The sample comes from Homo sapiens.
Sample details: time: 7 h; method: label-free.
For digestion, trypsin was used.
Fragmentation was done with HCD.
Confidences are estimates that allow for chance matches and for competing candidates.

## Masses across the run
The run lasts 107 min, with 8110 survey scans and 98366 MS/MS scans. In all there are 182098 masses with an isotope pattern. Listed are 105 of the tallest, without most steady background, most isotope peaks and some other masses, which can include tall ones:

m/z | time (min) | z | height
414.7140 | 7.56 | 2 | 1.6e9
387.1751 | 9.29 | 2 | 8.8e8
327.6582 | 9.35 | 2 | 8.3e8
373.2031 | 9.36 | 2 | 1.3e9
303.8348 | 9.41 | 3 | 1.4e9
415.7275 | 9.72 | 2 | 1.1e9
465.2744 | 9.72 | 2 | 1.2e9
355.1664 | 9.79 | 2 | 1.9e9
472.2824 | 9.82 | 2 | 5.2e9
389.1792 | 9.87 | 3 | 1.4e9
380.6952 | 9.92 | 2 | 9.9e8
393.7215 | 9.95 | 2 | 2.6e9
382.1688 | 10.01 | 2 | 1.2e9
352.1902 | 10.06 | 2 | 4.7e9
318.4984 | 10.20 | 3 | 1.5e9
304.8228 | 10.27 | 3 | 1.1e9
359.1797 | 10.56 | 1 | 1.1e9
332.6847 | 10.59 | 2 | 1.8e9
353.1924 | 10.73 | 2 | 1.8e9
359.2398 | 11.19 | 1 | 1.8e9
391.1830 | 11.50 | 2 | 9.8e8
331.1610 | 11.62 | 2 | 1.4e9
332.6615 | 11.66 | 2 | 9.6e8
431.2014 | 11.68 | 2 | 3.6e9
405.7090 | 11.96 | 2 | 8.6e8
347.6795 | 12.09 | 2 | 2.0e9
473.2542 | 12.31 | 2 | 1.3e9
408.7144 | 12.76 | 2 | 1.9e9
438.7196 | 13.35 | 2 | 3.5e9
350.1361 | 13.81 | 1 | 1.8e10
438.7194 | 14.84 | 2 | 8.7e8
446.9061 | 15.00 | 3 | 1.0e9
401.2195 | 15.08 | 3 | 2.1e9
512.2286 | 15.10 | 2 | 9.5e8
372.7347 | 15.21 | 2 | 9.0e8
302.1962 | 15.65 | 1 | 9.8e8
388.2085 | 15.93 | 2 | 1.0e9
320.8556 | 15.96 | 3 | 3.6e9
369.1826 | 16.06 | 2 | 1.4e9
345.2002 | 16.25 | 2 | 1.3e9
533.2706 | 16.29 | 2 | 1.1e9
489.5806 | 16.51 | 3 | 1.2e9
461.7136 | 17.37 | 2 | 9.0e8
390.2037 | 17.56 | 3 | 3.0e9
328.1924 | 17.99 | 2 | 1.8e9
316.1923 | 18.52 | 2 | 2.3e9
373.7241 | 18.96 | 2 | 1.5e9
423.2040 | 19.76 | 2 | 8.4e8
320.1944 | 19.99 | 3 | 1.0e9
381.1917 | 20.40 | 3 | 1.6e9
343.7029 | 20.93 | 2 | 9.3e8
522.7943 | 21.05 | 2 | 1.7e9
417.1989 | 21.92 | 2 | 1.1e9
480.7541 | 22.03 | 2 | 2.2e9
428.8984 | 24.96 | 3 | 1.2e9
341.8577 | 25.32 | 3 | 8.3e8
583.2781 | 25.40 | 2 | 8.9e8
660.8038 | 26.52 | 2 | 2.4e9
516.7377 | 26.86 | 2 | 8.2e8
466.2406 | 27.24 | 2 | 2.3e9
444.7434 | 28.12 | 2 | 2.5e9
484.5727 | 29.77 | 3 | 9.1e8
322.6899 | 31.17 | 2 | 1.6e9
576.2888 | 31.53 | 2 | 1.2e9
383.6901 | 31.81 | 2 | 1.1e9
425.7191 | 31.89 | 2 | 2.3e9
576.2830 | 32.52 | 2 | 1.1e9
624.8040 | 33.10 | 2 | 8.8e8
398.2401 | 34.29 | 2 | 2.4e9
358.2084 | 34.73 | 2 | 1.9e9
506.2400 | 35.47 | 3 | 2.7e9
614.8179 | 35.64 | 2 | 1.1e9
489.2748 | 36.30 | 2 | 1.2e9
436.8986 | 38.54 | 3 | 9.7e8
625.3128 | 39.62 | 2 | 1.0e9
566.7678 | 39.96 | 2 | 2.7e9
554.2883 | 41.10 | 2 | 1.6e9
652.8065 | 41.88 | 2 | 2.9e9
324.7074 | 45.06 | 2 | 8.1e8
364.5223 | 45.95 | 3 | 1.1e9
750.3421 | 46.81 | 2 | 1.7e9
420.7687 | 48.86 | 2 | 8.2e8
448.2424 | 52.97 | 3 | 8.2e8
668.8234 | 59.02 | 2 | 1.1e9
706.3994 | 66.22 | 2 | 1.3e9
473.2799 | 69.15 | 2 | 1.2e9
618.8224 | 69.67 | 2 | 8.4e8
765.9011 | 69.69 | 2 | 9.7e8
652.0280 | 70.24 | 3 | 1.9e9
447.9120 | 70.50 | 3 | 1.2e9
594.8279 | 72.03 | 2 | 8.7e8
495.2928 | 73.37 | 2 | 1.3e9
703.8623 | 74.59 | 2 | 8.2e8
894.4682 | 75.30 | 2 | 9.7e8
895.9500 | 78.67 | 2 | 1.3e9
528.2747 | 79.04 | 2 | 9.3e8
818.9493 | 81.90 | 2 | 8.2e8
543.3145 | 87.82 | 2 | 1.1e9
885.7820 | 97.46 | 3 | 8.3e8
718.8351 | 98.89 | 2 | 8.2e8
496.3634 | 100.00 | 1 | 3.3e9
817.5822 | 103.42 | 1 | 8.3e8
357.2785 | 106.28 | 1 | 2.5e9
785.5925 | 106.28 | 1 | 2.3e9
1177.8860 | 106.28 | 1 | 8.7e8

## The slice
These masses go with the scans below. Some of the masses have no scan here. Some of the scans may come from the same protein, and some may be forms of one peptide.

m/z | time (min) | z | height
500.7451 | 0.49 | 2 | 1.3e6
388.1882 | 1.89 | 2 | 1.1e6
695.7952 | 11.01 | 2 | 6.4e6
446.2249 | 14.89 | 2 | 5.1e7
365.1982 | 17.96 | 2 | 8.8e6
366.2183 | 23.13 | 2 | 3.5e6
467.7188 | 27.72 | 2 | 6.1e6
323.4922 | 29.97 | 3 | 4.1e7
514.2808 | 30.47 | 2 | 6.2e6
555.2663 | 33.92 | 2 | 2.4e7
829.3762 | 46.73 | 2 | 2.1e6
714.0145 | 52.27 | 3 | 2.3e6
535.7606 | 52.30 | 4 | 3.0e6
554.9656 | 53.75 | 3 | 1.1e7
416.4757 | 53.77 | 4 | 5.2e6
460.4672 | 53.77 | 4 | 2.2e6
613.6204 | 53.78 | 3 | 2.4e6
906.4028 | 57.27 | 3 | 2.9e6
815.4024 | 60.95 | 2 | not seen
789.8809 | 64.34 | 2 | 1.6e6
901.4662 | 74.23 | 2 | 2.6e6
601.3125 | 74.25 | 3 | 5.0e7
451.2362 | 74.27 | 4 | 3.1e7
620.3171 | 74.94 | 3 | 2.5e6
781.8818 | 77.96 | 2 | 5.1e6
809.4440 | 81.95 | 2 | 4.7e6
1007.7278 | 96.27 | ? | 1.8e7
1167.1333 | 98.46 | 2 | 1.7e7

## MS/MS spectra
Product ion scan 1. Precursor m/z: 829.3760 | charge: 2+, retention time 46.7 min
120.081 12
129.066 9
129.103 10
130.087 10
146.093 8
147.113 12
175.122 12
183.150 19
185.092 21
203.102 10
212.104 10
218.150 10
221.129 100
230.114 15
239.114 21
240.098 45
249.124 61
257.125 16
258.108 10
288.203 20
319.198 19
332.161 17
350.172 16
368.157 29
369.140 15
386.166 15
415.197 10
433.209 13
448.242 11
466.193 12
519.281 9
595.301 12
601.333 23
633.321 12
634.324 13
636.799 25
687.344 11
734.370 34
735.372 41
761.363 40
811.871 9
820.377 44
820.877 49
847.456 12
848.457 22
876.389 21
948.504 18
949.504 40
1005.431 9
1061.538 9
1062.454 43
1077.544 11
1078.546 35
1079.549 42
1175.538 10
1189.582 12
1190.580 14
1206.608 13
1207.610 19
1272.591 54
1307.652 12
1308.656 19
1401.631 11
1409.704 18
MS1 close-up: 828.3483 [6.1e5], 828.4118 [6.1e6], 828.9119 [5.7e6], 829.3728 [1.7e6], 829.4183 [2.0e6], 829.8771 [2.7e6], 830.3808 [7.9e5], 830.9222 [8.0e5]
Fragment assignments:
y1	175.122
y2	288.203
y5	601.333
y6	761.363
y7	876.389
y8	1005.431
y9	1062.454
y10	1175.538
y11	1272.591
y11^2+	636.799
y12	1401.631
b2	257.125
b3	386.166
b2-18	239.114
b2-17	240.098
b3-18	368.157
b3-17	369.140
b4-17	466.193
prec-18^2+	820.377
prec-18^2+ isotope	820.877
Call: QQEPLGEDC(+57.02)PSELR
Match probability: 0.99
Alternatives: none
Source protein: Mixed lineage kinase domain-like protein (MLKL, Q8NB16)

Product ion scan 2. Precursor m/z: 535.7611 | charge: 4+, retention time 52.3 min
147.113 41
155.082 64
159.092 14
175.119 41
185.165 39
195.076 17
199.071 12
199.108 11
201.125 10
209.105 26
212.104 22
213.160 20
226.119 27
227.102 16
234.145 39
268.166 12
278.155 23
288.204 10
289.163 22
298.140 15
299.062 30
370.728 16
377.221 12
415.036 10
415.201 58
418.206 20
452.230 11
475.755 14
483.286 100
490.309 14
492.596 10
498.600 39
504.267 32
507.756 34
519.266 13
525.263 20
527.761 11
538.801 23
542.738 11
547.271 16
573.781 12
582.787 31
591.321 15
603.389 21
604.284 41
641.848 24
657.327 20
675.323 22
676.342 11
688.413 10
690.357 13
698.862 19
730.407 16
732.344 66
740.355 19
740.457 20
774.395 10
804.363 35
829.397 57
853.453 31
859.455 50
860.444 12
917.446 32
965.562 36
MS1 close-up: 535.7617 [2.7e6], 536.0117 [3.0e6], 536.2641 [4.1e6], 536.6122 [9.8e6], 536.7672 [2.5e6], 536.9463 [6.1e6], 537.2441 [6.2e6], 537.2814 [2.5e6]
Fragment assignments:
y1	175.119
y2	289.163
y3	418.206
y4	604.284
y5	675.323
y6	732.344
y7	829.397
y7^2+	415.201
b2	209.105
b5	452.230
b11^2+	547.271
b12^2+	582.787
b12-18^2+	573.781
internal PGA	226.119
internal PEA	298.140
Imm-W	159.092
Call: HAGSVKPEASEAFPGAWENR
Match probability: 0.99
Alternatives: none
Source protein: Apolipoprotein B receptor (APOBR, Q0VD83)
Apparently also in the isolation window: GPLM(+15.99)M(+15.99)YISK (2+, m/z 536.26): y1 147.113, b2 155.082, y2 234.145, b3 268.166, y5 657.327, y6 804.363, y7 917.446

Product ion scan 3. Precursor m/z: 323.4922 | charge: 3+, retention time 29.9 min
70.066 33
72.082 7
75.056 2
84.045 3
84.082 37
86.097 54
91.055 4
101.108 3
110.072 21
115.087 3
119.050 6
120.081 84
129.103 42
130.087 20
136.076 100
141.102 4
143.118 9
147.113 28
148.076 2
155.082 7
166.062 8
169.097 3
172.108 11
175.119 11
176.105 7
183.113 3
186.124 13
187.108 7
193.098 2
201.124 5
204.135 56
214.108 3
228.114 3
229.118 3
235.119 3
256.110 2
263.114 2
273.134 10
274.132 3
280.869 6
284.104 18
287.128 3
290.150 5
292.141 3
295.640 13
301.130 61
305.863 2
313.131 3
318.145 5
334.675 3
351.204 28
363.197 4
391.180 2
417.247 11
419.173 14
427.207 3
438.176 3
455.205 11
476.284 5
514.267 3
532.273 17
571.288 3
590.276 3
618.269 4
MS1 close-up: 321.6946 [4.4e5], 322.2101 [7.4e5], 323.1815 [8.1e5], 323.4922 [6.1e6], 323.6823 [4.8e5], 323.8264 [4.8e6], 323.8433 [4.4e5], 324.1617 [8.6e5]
Fragment assignments:
y1	147.113
y2	204.135
y3	351.204
y3^2+	176.105
y4	514.267
y5	571.288
y6^2+	334.675
b2	301.130
b4	455.205
b5	618.269
y1-18	129.103
y1-17	130.087
y2-18	186.124
y2-17	187.108
a2	273.134
a4	427.207
a5	590.276
internal PG	155.082
internal HP	235.119
internal HPG	292.141
internal PGY	318.145
Imm-P	70.066
Imm-K-17	84.082
Imm-K	101.108
Imm-H	110.072
Imm-F	120.081
Imm-Y	136.076
Call: YHPGYFGK
Match probability: 0.99
Alternatives: none
Source protein: Large ribosomal subunit protein uL15 (RPL27A, P46776)

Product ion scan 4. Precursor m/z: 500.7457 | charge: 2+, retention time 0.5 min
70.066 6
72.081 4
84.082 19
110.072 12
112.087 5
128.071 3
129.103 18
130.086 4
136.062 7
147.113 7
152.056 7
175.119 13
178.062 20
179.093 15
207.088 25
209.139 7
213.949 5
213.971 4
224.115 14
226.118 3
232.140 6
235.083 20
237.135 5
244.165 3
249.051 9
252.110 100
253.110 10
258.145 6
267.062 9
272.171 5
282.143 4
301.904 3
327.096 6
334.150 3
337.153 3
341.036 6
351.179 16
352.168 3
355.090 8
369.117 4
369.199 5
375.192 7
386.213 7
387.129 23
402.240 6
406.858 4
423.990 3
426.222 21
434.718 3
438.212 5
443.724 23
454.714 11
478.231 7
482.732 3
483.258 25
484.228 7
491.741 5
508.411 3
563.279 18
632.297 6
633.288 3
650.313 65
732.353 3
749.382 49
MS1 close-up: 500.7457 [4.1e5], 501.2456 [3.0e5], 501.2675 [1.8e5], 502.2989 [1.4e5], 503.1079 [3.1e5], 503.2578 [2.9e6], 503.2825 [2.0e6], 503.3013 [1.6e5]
Fragment assignments:
y1	175.119
y2	232.140
y3	369.199
y4	426.222
y5	563.279
y5^2+	282.143
y6	650.313
y7	749.382
y7^2+	375.192
y8^2+	443.724
b2	252.110
b3	351.179
b4	438.212
b6	632.297
y3-17	352.168
y6-17	633.288
y7-17	732.353
y8-18^2+	434.718
a2	224.115
prec-18^2+	491.741
internal HV-28	209.139
internal HV	237.135
Imm-V	72.081
Imm-H	110.072
Imm-R-17	112.087
Call: (+57.02)-GHVSHGHGR
Match probability: 0.80
Alternatives: GH(+57.02)VSHGHGR (0.05)
The peaks do not settle the modification site.
Source protein: Large ribosomal subunit protein uL15 (RPL27A, P46776)

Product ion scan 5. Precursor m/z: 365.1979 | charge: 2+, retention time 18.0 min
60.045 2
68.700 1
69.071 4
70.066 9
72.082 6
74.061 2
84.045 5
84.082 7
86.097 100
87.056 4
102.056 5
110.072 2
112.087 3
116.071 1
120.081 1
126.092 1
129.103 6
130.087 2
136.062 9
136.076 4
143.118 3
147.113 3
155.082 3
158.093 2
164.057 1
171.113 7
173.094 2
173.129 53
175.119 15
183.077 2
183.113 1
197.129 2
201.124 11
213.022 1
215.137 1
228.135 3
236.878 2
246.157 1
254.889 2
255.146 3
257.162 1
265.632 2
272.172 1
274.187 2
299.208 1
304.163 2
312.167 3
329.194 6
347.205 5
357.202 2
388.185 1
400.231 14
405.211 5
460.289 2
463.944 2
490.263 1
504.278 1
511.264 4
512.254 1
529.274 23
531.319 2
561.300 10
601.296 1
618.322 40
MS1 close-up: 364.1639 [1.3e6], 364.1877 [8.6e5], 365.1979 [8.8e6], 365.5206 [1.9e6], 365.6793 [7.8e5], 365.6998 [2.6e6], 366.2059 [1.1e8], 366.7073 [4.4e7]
Fragment assignments:
y1	175.119
y2	272.172
y3	329.194
y4	400.231
y5	529.274
b2	201.124
y1-17	158.093
y2-17	255.146
y3-17	312.167
y5-18	511.264
b2-18	183.113
a1	60.045
a2	173.129
internal GP	155.082
Imm-P	70.066
Imm-E-18	84.045
Imm-L/I	86.097
Imm-E	102.056
Imm-R-17	112.087
Call: SLEAGPR
Match probability: 0.99
Alternatives: none
Source protein: Apolipoprotein B receptor (APOBR, Q0VD83)

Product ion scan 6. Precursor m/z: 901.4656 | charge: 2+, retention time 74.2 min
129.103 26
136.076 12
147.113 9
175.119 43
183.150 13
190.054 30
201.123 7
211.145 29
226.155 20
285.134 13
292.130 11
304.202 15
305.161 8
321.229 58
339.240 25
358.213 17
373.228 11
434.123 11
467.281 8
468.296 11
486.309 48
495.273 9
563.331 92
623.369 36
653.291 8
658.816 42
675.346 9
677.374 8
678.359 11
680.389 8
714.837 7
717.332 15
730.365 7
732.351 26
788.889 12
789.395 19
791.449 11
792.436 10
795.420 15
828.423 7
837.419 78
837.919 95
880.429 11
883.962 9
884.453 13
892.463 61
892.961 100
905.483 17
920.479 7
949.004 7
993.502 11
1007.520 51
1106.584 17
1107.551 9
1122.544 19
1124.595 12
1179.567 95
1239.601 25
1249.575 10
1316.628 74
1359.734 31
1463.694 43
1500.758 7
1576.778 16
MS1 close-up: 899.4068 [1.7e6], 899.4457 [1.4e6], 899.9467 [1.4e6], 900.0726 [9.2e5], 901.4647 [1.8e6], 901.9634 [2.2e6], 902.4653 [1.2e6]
Fragment assignments:
y1	175.119
y4	563.331
y5	678.359
y6	791.449
y7	920.479
y8	1007.520
y9	1122.544
y10	1179.567
y11	1316.628
y11^2+	658.816
y12	1463.694
y12^2+	732.351
y13	1576.778
y13^2+	788.889
y14^2+	837.419
b2	226.155
b3	339.240
b4	486.309
b5	623.369
b6	680.389
b7	795.420
b11	1239.601
y2-17	305.161
b3-18	321.229
b4-18	468.296
b10-17	1107.551
prec-18^2+	892.463
prec-17^2+	892.961
internal PL-28	183.150
internal PL	211.145
internal FH	285.134
internal PLF	358.213
internal PLFH	495.273
y13^2+ isotope	789.395
y14^2+ isotope	837.919
Call: KPLFHGDSEIDQLFR
Match probability: 0.99
Alternatives: none
Source protein: Cyclin-dependent kinase 1 (CDK1, P06493)

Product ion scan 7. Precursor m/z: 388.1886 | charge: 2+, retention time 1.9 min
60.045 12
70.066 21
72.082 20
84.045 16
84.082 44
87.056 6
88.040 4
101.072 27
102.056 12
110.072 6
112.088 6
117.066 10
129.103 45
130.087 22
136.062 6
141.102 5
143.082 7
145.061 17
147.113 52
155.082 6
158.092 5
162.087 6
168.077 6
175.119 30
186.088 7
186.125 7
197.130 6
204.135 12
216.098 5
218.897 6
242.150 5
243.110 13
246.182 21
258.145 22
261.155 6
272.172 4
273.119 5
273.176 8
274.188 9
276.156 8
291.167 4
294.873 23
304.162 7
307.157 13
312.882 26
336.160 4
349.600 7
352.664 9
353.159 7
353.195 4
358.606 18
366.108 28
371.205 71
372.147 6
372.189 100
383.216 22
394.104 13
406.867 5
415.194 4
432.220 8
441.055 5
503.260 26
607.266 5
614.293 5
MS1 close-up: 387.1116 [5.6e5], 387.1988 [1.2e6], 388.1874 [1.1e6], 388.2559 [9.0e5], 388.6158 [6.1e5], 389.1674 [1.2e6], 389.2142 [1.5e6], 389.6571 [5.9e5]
Fragment assignments:
y1	175.119
y2	304.162
y3	432.220
y4	503.260
b2	145.061
b3	273.119
y1-17	158.092
y3-17	415.194
y5-17	614.293
y5-18^2+	307.157
y6-17^2+	336.160
a1	60.045
a2	117.066
Imm-E-18	84.045
Imm-Q	101.072
Imm-E	102.056
Imm-R-17	112.088
Call: SGQAQER
Match probability: 0.99
Alternatives: none
Source protein: Apolipoprotein B receptor (APOBR, Q0VD83)

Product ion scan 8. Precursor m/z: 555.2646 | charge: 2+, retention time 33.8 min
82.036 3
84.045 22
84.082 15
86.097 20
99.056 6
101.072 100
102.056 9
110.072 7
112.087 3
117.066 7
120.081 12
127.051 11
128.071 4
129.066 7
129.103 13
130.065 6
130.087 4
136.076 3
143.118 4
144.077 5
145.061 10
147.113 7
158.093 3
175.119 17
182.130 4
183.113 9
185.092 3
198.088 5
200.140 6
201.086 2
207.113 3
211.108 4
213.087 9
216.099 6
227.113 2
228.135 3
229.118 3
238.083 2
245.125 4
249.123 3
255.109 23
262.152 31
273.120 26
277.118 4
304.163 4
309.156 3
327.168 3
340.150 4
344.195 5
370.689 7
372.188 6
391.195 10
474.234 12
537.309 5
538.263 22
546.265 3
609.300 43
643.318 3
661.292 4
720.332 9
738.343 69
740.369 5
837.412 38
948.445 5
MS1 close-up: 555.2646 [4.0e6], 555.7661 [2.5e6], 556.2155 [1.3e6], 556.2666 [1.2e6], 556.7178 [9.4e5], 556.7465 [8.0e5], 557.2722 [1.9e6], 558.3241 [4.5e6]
Fragment assignments:
y1	175.119
y2	262.152
y3	391.195
y4	538.263
y5	609.300
y6	738.343
y7	837.412
b2	145.061
b3	273.120
b4	372.188
y1-17	158.093
y6-18	720.332
y8-17	948.445
y8-18^2+	474.234
b2-18	127.051
b3-18	255.109
a2	117.066
a3	245.125
a4	344.195
prec-18^2+	546.265
internal SQ-18	198.088
internal QV-28	200.140
internal EA	201.086
internal VE-18	211.108
internal SQ	216.099
internal QV	228.135
internal VE	229.118
internal FE-28	249.123
internal FE	277.118
Imm-E-18	84.045
Imm-Q	101.072
Imm-E	102.056
Imm-R-17	112.087
Imm-F	120.081
Call: GSQVEAFESR
Match probability: 0.99
Alternatives: none
Source protein: Apolipoprotein B receptor (APOBR, Q0VD83)

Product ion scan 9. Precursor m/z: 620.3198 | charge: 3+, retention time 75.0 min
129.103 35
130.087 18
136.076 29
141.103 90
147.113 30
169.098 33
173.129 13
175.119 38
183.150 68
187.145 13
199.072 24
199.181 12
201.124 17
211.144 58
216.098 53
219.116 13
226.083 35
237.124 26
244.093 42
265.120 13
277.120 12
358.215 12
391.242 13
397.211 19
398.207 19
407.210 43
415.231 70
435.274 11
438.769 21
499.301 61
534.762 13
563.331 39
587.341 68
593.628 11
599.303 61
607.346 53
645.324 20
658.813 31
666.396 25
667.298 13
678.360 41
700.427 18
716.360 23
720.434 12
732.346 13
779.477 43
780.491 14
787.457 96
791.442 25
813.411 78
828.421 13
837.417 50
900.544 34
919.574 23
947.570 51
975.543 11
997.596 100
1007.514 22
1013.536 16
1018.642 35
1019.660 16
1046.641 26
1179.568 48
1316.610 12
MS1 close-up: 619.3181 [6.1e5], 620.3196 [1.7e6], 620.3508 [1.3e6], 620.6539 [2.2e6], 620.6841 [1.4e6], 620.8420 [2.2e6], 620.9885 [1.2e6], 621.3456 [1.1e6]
Against scan 6, the neutral mass is about 57.02 Da heavier. Recurring here: that scan's y5, y6, y8, y10, y11, y11^2+, y12^2+ and y14^2+.
Fragment assignments:
y1	175.119
y3	435.274
y4	563.331
y5	678.360
y6	791.442
y8	1007.514
y10	1179.568
y11	1316.610
y11^2+	658.813
y12^2+	732.346
y14^2+	837.417
b9^2+	534.762
y14-18^2+	828.421
Call: (+57.02)-KPLFHGDSEIDQLFR
Match probability: 0.85
Alternatives: none
Source protein: Cyclin-dependent kinase 1 (CDK1, P06493)

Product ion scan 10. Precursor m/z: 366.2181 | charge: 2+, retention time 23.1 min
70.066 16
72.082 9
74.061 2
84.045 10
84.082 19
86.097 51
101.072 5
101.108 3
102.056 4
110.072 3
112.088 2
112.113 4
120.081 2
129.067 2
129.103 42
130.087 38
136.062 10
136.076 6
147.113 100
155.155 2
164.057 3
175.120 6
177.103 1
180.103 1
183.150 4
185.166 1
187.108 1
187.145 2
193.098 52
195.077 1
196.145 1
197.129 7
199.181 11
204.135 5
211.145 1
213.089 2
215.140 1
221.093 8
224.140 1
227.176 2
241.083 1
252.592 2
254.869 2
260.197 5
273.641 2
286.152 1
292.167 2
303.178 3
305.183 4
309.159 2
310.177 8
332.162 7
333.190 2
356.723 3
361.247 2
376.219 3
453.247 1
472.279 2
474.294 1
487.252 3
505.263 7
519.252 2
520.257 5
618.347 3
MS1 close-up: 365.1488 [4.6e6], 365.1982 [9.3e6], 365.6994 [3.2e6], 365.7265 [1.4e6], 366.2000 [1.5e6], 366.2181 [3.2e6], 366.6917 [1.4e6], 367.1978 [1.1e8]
Fragment assignments:
y1	147.113
y2	204.135
y3	305.183
y4	376.219
y5	505.263
y6	618.347
b2	227.176
y1-18	129.103
y1-17	130.087
y2-17	187.108
y4-17^2+	180.103
y5-18	487.252
a2	199.181
Imm-T	74.061
Imm-E-18	84.045
Imm-K-17	84.082
Imm-L/I	86.097
Imm-K	101.108
Imm-E	102.056
Call: LLEATGK
Match probability: 0.99
Alternatives: none
Source protein: Apolipoprotein B receptor (APOBR, Q0VD83) (or a close relative)

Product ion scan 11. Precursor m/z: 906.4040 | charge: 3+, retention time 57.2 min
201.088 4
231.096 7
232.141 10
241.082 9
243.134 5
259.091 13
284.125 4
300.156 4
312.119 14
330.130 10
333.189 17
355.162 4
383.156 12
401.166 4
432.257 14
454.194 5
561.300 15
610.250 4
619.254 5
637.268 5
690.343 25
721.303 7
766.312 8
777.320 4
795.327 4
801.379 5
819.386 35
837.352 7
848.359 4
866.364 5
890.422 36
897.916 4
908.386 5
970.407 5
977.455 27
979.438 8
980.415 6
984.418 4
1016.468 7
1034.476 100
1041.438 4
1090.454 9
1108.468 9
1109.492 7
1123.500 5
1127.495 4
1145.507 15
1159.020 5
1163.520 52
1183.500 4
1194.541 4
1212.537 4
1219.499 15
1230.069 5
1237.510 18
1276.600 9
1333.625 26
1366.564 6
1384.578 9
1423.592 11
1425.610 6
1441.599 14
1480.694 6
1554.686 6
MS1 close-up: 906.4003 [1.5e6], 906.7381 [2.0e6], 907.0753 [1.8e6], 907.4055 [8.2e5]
Fragment assignments:
y2	232.141
y3	333.189
y4	432.257
y5	561.300
y6	690.343
y7	819.386
y8	890.422
y9	977.455
y10	1034.476
y11	1163.520
y12	1276.600
y13	1333.625
y14	1480.694
y17^2+	897.916
y22^2+	1123.500
y23^2+	1159.020
y24^2+	1194.541
y25^2+	1230.069
b2	259.091
b3	330.130
b4	401.166
b8	795.327
b9	866.364
b11	980.415
b12	1108.468
b13	1237.510
b13^2+	619.254
b14	1384.578
b15	1441.599
b15^2+	721.303
b16	1554.686
y7-18	801.379
y10-18	1016.468
y11-18	1145.507
b2-18	241.082
b3-18	312.119
b4-18	383.156
b5-18	454.194
b8-18	777.320
b9-18	848.359
b12-18	1090.454
b13-18	1219.499
b13-18^2+	610.250
b14-18	1366.564
b15-18	1423.592
a2	231.096
internal EA	201.088
internal LE	243.134
internal GLE	300.156
Call: EEAAAGEHAGGQEFGLEGSAEEEVTGR
Match probability: 0.99
Alternatives: none
Source protein: Apolipoprotein B receptor (APOBR, Q0VD83)

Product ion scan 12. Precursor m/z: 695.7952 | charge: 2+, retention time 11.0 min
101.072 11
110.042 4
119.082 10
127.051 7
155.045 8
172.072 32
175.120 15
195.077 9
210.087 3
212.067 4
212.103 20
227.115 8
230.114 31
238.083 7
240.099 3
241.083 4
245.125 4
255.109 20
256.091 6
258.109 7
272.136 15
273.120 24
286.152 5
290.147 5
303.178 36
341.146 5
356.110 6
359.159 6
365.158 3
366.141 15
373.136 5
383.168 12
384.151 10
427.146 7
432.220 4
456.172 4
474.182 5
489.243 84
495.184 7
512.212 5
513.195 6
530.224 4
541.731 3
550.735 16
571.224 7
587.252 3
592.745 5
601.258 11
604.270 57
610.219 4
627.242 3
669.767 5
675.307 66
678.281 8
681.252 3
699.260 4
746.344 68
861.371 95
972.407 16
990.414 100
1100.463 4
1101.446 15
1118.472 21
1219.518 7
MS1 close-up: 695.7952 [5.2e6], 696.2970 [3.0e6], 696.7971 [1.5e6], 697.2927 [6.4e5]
Fragment assignments:
y1	175.120
y2	303.178
y3	432.220
y4	489.243
y5	604.270
y6	675.307
y7	746.344
y8	861.371
y9	990.414
y10	1118.472
y11	1219.518
b2	172.072
b3	273.120
b5	530.224
y2-17	286.152
y7-17^2+	365.158
y9-18	972.407
y10-18	1100.463
y10-17	1101.446
y10-18^2+	550.735
y11-18^2+	601.258
b2-17	155.045
b3-18	255.109
b3-17	256.091
b4-18	383.168
b4-17	384.151
b5-18	512.212
b5-17	513.195
b6-18	627.242
b7-17	699.260
a3	245.125
internal TQ-18	212.103
internal TQ	230.114
internal QE-18	240.099
internal QE	258.109
internal TQE-18	341.146
internal TQE	359.159
internal QED	373.136
internal TQED	474.182
Imm-Q	101.072
Call: GNTQEDAADGEQR
Match probability: 0.99
Alternatives: none
Source protein: Apolipoprotein B receptor (APOBR, Q0VD83)

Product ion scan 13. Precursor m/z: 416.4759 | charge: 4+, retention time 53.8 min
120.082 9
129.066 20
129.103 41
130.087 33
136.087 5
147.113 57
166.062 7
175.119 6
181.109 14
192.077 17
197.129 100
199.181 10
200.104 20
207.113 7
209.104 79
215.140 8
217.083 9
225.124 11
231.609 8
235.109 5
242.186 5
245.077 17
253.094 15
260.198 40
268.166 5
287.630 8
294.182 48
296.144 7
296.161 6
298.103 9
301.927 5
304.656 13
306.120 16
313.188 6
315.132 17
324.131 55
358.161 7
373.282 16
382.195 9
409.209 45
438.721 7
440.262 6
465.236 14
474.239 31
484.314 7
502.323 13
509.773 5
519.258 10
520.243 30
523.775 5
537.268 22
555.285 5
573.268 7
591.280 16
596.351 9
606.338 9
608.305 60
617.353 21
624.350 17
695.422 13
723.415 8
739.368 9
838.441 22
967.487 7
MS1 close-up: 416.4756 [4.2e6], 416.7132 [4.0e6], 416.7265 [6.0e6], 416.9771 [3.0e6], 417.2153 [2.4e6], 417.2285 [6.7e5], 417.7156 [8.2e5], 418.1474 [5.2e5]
Fragment assignments:
y1	147.113
y2	260.198
y3	373.282
y4	502.323
y5	617.353
b2	209.104
b3	324.131
b7^2+	382.195
b9^2+	474.239
b10^2+	523.775
y1-18	129.103
y1-17	130.087
y2-18	242.186
y4-18	484.314
b3-18	306.120
b9-18^2+	465.236
a2	181.109
internal DEI	358.161
internal PSVR	440.262
internal PSVRPS	624.350
Call: AHDPSVRPSVDEILK
Match probability: 0.99
Alternatives: none
Source protein: Mixed lineage kinase domain-like protein (MLKL, Q8NB16)

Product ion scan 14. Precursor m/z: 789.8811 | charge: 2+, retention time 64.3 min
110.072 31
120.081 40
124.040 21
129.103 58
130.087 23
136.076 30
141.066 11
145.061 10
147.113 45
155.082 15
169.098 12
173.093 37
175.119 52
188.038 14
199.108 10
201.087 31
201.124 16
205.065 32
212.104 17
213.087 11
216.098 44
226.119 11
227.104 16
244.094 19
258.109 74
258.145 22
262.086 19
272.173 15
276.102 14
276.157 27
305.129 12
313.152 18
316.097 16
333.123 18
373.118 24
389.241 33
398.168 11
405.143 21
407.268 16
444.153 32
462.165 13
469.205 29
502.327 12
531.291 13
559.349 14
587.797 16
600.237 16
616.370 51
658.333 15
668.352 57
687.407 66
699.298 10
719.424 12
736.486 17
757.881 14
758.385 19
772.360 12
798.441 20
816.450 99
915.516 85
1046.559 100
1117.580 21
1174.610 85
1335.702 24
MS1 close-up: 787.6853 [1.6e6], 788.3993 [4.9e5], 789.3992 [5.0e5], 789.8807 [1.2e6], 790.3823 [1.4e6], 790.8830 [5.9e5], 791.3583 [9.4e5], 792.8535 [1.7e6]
Fragment assignments:
y1	147.113
y2	276.157
y3	389.241
y4	502.327
y5	559.349
y6	616.370
y7	687.407
y8	816.450
y9	915.516
y10	1046.559
y11	1117.580
y12	1174.610
b2	201.087
b3	258.109
b4	405.143
b5	462.165
y1-18	129.103
y1-17	130.087
y2-18	258.145
y8-18	798.441
b5-64	398.168
b5-18	444.153
b6-64	469.205
a2	173.093
prec-64^2+	757.881
internal GM(+15.99)	205.065
internal GM(+15.99)G	262.086
internal M(+15.99)GA	276.102
internal GM(+15.99)GA	333.123
prec-64^2+ isotope	758.385
Call: AEGM(+15.99)GAMVEAGGLLEK
Match probability: 0.99
Alternatives: none
Source protein: Apolipoprotein B receptor (APOBR, Q0VD83)

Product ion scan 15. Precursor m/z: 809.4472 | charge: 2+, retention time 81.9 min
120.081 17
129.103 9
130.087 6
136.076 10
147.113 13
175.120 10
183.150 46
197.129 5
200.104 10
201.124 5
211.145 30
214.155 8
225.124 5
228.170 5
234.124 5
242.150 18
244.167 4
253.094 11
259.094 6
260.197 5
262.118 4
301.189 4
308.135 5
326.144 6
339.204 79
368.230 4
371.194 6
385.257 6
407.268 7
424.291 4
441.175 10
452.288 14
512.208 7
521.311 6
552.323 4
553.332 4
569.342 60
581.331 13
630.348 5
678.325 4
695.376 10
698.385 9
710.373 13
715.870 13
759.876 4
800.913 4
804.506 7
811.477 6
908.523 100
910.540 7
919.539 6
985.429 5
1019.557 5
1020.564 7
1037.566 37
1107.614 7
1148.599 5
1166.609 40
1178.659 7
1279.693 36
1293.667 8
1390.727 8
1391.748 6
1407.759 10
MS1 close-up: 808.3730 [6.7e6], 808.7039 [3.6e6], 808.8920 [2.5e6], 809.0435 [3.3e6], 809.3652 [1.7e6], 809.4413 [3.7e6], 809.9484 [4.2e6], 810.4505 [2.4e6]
Fragment assignments:
y1	175.120
y3	385.257
y5	569.342
y6	698.385
y7	811.477
y8	908.523
y9	1037.566
y10	1166.609
y11	1279.693
y12	1407.759
b2	211.145
b3	339.204
b4	452.288
b5	581.331
b6	710.373
y3-17	368.230
y9-18	1019.557
y10-18	1148.599
y12-17	1390.727
y12-18^2+	695.376
a2	183.150
a4	424.291
internal LQ-28	214.155
internal LQ	242.150
internal EE	259.094
internal QLE	371.194
Call: PLQLEEPLEPSPLR
Match probability: 0.99
Alternatives: none
Source protein: Apolipoprotein B receptor (APOBR, Q0VD83)

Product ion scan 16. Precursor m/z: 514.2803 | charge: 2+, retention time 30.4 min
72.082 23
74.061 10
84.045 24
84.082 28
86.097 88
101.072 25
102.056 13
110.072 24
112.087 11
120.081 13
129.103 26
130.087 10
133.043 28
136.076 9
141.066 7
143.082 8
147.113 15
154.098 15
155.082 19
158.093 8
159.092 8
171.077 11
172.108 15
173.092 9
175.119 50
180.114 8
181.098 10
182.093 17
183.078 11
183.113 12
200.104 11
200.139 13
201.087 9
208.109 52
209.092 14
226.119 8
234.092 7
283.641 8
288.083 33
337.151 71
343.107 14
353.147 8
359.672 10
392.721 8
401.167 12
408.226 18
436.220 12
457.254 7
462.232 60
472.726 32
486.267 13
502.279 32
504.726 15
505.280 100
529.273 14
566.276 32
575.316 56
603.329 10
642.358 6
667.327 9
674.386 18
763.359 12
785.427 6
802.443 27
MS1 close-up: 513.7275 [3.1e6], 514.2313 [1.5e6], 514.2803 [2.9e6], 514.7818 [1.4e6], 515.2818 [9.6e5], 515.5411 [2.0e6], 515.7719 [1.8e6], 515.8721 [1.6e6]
Fragment assignments:
y1	175.119
y4	462.232
y5	575.316
y6	674.386
y7	802.443
b2	226.119
y1-17	158.093
y7-18^2+	392.721
b2-18	208.109
b2-17	209.092
b3-17	337.151
b4-17	436.220
a1	101.072
prec-18^2+	505.280
Imm-V	72.082
Imm-T	74.061
Imm-E-18	84.045
Imm-L/I	86.097
Imm-E	102.056
Imm-R-17	112.087
Call: QPQVLGTER
Match probability: 0.99
Alternatives: none
Source protein: Apolipoprotein B receptor (APOBR, Q0VD83)

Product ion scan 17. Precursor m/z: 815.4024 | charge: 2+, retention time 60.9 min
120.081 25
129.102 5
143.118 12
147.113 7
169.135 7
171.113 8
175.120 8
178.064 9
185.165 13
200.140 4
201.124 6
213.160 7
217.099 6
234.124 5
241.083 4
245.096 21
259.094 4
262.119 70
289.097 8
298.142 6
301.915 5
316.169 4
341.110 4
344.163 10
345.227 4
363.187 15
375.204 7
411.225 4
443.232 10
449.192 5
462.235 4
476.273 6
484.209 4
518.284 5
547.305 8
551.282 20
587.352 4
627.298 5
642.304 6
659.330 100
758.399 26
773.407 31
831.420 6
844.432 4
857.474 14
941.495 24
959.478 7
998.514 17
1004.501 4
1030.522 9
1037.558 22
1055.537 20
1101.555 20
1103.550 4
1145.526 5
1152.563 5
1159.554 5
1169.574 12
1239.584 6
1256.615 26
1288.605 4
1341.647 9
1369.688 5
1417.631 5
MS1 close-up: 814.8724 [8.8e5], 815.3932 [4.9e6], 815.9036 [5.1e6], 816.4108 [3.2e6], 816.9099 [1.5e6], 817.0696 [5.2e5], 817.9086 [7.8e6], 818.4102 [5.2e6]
Fragment assignments:
y1	175.120
y3	345.227
y5	587.352
y7	831.420
y8	959.478
y9	1030.522
y10	1159.554
y11	1288.605
y12	1417.631
b2	213.160
a2	185.165
Call: IVEEEAQEDLEGLR
Match probability: 0.90
Alternatives: none
Source protein: Apolipoprotein B receptor (APOBR, Q0VD83)

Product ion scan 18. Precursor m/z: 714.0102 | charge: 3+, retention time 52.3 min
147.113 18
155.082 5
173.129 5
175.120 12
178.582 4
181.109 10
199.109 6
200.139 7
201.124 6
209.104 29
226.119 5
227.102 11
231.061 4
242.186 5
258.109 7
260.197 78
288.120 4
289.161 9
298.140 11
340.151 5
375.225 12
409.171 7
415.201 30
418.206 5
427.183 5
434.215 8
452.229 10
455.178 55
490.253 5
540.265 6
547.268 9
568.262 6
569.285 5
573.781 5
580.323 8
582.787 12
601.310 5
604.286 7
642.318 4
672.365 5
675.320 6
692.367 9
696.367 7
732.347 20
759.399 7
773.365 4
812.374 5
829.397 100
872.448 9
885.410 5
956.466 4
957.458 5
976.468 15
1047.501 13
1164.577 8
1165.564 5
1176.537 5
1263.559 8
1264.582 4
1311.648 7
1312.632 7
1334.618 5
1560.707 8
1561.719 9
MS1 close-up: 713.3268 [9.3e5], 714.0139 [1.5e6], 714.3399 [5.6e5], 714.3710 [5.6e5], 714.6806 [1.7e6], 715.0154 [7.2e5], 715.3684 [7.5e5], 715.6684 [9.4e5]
Same neutral mass as scan 2, at another charge and at about the same time. The peaks in common include that scan's y1, y2, y3, y4, y5, y6, y7 and y7^2+.
Fragment assignments:
y1	175.120
y2	289.161
y3	418.206
y4	604.286
y5	675.320
y6	732.347
y7	829.397
y7^2+	415.201
y8	976.468
y9	1047.501
y10	1176.537
y12	1334.618
y14	1560.707
b2	209.104
b5	452.229
b6	580.323
b11^2+	547.268
b12	1164.577
b12^2+	582.787
b13	1311.648
y7-17	812.374
y18-18^2+	957.458
b5-18	434.215
b12-18^2+	573.781
a2	181.109
internal PG	155.082
internal PE-28	199.109
internal PGA	226.119
internal PE	227.102
internal EAS	288.120
internal PEA	298.140
y14 isotope	1561.719
Call: HAGSVKPEASEAFPGAWENR
Match probability: 0.99
Alternatives: none
Source protein: Apolipoprotein B receptor (APOBR, Q0VD83)

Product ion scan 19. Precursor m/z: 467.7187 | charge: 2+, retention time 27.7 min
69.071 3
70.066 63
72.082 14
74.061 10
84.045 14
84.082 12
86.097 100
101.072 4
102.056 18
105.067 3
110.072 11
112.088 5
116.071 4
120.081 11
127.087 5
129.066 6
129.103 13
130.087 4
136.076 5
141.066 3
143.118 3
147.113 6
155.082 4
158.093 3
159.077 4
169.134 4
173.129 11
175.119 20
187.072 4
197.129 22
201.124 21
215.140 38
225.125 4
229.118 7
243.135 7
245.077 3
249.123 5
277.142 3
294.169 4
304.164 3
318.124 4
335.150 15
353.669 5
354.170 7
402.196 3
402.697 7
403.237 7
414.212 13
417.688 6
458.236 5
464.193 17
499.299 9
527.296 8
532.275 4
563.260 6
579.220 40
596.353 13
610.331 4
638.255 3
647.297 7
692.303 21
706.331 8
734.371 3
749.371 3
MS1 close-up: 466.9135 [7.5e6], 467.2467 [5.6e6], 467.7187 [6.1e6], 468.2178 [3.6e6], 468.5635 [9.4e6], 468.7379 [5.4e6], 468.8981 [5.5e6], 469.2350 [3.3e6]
Fragment assignments:
y1	175.119
y2	335.150
y3	464.193
y4	579.220
y5	692.303
b2	243.135
y1-17	158.093
y2-17	318.124
b2-18	225.125
a1	102.056
a2	215.140
internal ID-28	201.124
internal ID	229.118
internal DE	245.077
Imm-E-18	84.045
Imm-L/I	86.097
Imm-R-17	112.088
Call: EIIDEC(+57.02)R
Match probability: 0.98
Alternatives: none
Source protein: Mixed lineage kinase domain-like protein (MLKL, Q8NB16)
Apparently also in the isolation window: RAGELTEDEVER (3+, m/z 468.56): y2 304.164, b4 414.212, b5 527.296, y4 532.275, y5 647.297

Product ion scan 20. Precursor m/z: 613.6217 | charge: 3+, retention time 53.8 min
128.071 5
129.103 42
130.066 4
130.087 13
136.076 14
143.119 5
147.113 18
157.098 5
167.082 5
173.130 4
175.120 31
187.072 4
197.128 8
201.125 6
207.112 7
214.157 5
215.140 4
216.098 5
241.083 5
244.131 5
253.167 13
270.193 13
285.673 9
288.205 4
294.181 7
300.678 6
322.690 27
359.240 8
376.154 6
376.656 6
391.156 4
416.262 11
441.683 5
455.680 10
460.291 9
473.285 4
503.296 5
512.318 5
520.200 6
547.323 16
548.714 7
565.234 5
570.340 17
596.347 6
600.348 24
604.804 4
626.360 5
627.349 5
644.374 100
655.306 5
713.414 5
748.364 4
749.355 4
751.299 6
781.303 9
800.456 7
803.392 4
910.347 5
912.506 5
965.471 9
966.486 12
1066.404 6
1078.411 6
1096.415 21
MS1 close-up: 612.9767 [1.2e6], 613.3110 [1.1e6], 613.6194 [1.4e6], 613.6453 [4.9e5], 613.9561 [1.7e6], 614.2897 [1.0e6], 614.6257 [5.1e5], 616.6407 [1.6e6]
Fragment assignments:
y1	175.120
y2	288.205
y3	359.240
y4	460.291
y5	547.323
y6	644.374
y6^2+	322.690
y8	800.456
b2	270.193
b4	512.318
b6	781.303
b6^2+	391.156
b7	910.347
b7^2+	455.680
b8^2+	520.200
b9	1096.415
b9^2+	548.714
y6-18	626.360
y6-17	627.349
b2-17	253.167
b9-18	1078.411
internal GV-28	129.103
internal GV	157.098
internal EG	187.072
internal VP	197.128
Call: IRLESEEEGVPSTAIR plus an iron(III) ion in place of three protons (+52.911 Da), site not determined
Match probability: 0.90
Alternatives: none
Source protein: Cyclin-dependent kinase 1 (CDK1, P06493)

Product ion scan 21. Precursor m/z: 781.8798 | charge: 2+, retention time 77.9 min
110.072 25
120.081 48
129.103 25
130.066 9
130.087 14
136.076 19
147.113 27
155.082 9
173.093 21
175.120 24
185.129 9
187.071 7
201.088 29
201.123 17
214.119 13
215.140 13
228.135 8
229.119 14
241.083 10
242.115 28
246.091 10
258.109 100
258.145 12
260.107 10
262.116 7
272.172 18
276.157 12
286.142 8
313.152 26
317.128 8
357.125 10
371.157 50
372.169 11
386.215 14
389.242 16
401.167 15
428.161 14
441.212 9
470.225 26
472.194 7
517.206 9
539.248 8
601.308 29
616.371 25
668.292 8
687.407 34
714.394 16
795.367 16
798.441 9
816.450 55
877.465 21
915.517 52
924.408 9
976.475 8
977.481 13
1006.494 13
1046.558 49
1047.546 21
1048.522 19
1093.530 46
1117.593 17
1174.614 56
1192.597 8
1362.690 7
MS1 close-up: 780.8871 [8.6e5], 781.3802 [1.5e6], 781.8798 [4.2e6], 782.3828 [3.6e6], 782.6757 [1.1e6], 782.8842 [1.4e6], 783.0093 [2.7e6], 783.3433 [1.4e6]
Relative to scan 14, this peptide measures about 16.00 Da lighter. Recurring here: that scan's y3, y6, y7, y8, y9, y10, y11 and y12.
Fragment assignments:
y1	147.113
y2	276.157
y3	389.242
y6	616.371
y7	687.407
y8	816.450
y9	915.517
y10	1046.558
y11	1117.593
y12	1174.614
y14	1362.690
b2	201.088
b3	258.109
b6	517.206
y1-18	129.103
y1-17	130.087
y2-18	258.145
y8-18	798.441
b5-18	428.161
a2	173.093
internal EG	187.071
internal VE-28	201.123
internal GGL	228.135
internal VE	229.119
internal GMG	246.091
internal MGA	260.107
internal GMGA	317.128
Call: AEGMGAMVEAGGLLEK
Match probability: 0.99
Alternatives: none
Source protein: Apolipoprotein B receptor (APOBR, Q0VD83)

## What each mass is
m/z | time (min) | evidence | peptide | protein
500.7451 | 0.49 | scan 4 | (+57.02)-GHVSHGHGR (site uncertain) | RPL27A
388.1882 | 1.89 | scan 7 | SGQAQER | APOBR
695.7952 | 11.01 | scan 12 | GNTQEDAADGEQR | APOBR
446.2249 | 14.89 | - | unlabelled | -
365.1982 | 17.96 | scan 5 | SLEAGPR | APOBR
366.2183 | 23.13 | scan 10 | LLEATGK | APOBR (or a close relative)
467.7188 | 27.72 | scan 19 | EIIDEC(+57.02)R | MLKL
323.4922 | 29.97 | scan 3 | YHPGYFGK | RPL27A
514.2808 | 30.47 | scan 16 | QPQVLGTER | APOBR
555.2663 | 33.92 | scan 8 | GSQVEAFESR | APOBR
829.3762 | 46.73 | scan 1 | QQEPLGEDC(+57.02)PSELR | MLKL
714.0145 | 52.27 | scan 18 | HAGSVKPEASEAFPGAWENR | APOBR
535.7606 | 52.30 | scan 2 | HAGSVKPEASEAFPGAWENR | APOBR
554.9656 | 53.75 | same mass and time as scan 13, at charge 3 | AHDPSVRPSVDEILK | MLKL
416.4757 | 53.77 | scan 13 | AHDPSVRPSVDEILK | MLKL
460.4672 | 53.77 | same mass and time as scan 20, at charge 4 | IRLESEEEGVPSTAIR, carrying an iron(III) ion in place of three protons (+52.911 Da) at an undetermined site | CDK1
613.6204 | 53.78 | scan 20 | IRLESEEEGVPSTAIR plus an iron(III) ion in place of three protons (+52.911 Da), site not determined | CDK1
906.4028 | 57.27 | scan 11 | EEAAAGEHAGGQEFGLEGSAEEEVTGR | APOBR
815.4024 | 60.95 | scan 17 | IVEEEAQEDLEGLR | APOBR
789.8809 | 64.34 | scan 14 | AEGM(+15.99)GAMVEAGGLLEK | APOBR
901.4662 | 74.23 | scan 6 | KPLFHGDSEIDQLFR | CDK1
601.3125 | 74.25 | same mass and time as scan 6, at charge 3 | KPLFHGDSEIDQLFR | CDK1
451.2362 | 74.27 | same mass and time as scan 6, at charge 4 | KPLFHGDSEIDQLFR | CDK1
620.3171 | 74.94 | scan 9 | (+57.02)-KPLFHGDSEIDQLFR | CDK1
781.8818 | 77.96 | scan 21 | AEGMGAMVEAGGLLEK | APOBR
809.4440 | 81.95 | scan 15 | PLQLEEPLEPSPLR | APOBR
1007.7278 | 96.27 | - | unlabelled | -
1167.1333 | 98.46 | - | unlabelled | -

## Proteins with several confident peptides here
- Scans 1, 13 and 19: 3 peptides of Mixed lineage kinase domain-like protein (MLKL, Q8NB16). These scans cover residues 429-464 of its 471 residues.
- Scans 2, 5, 7, 8, 10, 11, 12, 14, 15, 16, 17, 18 and 21: 11 peptides of Apolipoprotein B receptor (APOBR, Q0VD83). These scans cover residues 58-71, 153-159, 399-405, 427-435, 601-627, 635-647, 796-832, 865-880 and 1046-1059 of its 1097 residues. 1 of the peptides could also come from a close relative.
- Scans 3 and 4: 2 peptides of Large ribosomal subunit protein uL15 (RPL27A, P46776). These scans cover residues 13-21 and 48-55 of its 148 residues.
- Scans 6, 9 and 20: 2 peptides of Cyclin-dependent kinase 1 (CDK1, P06493). These scans cover residues 35-50 and 201-215 of its 297 residues.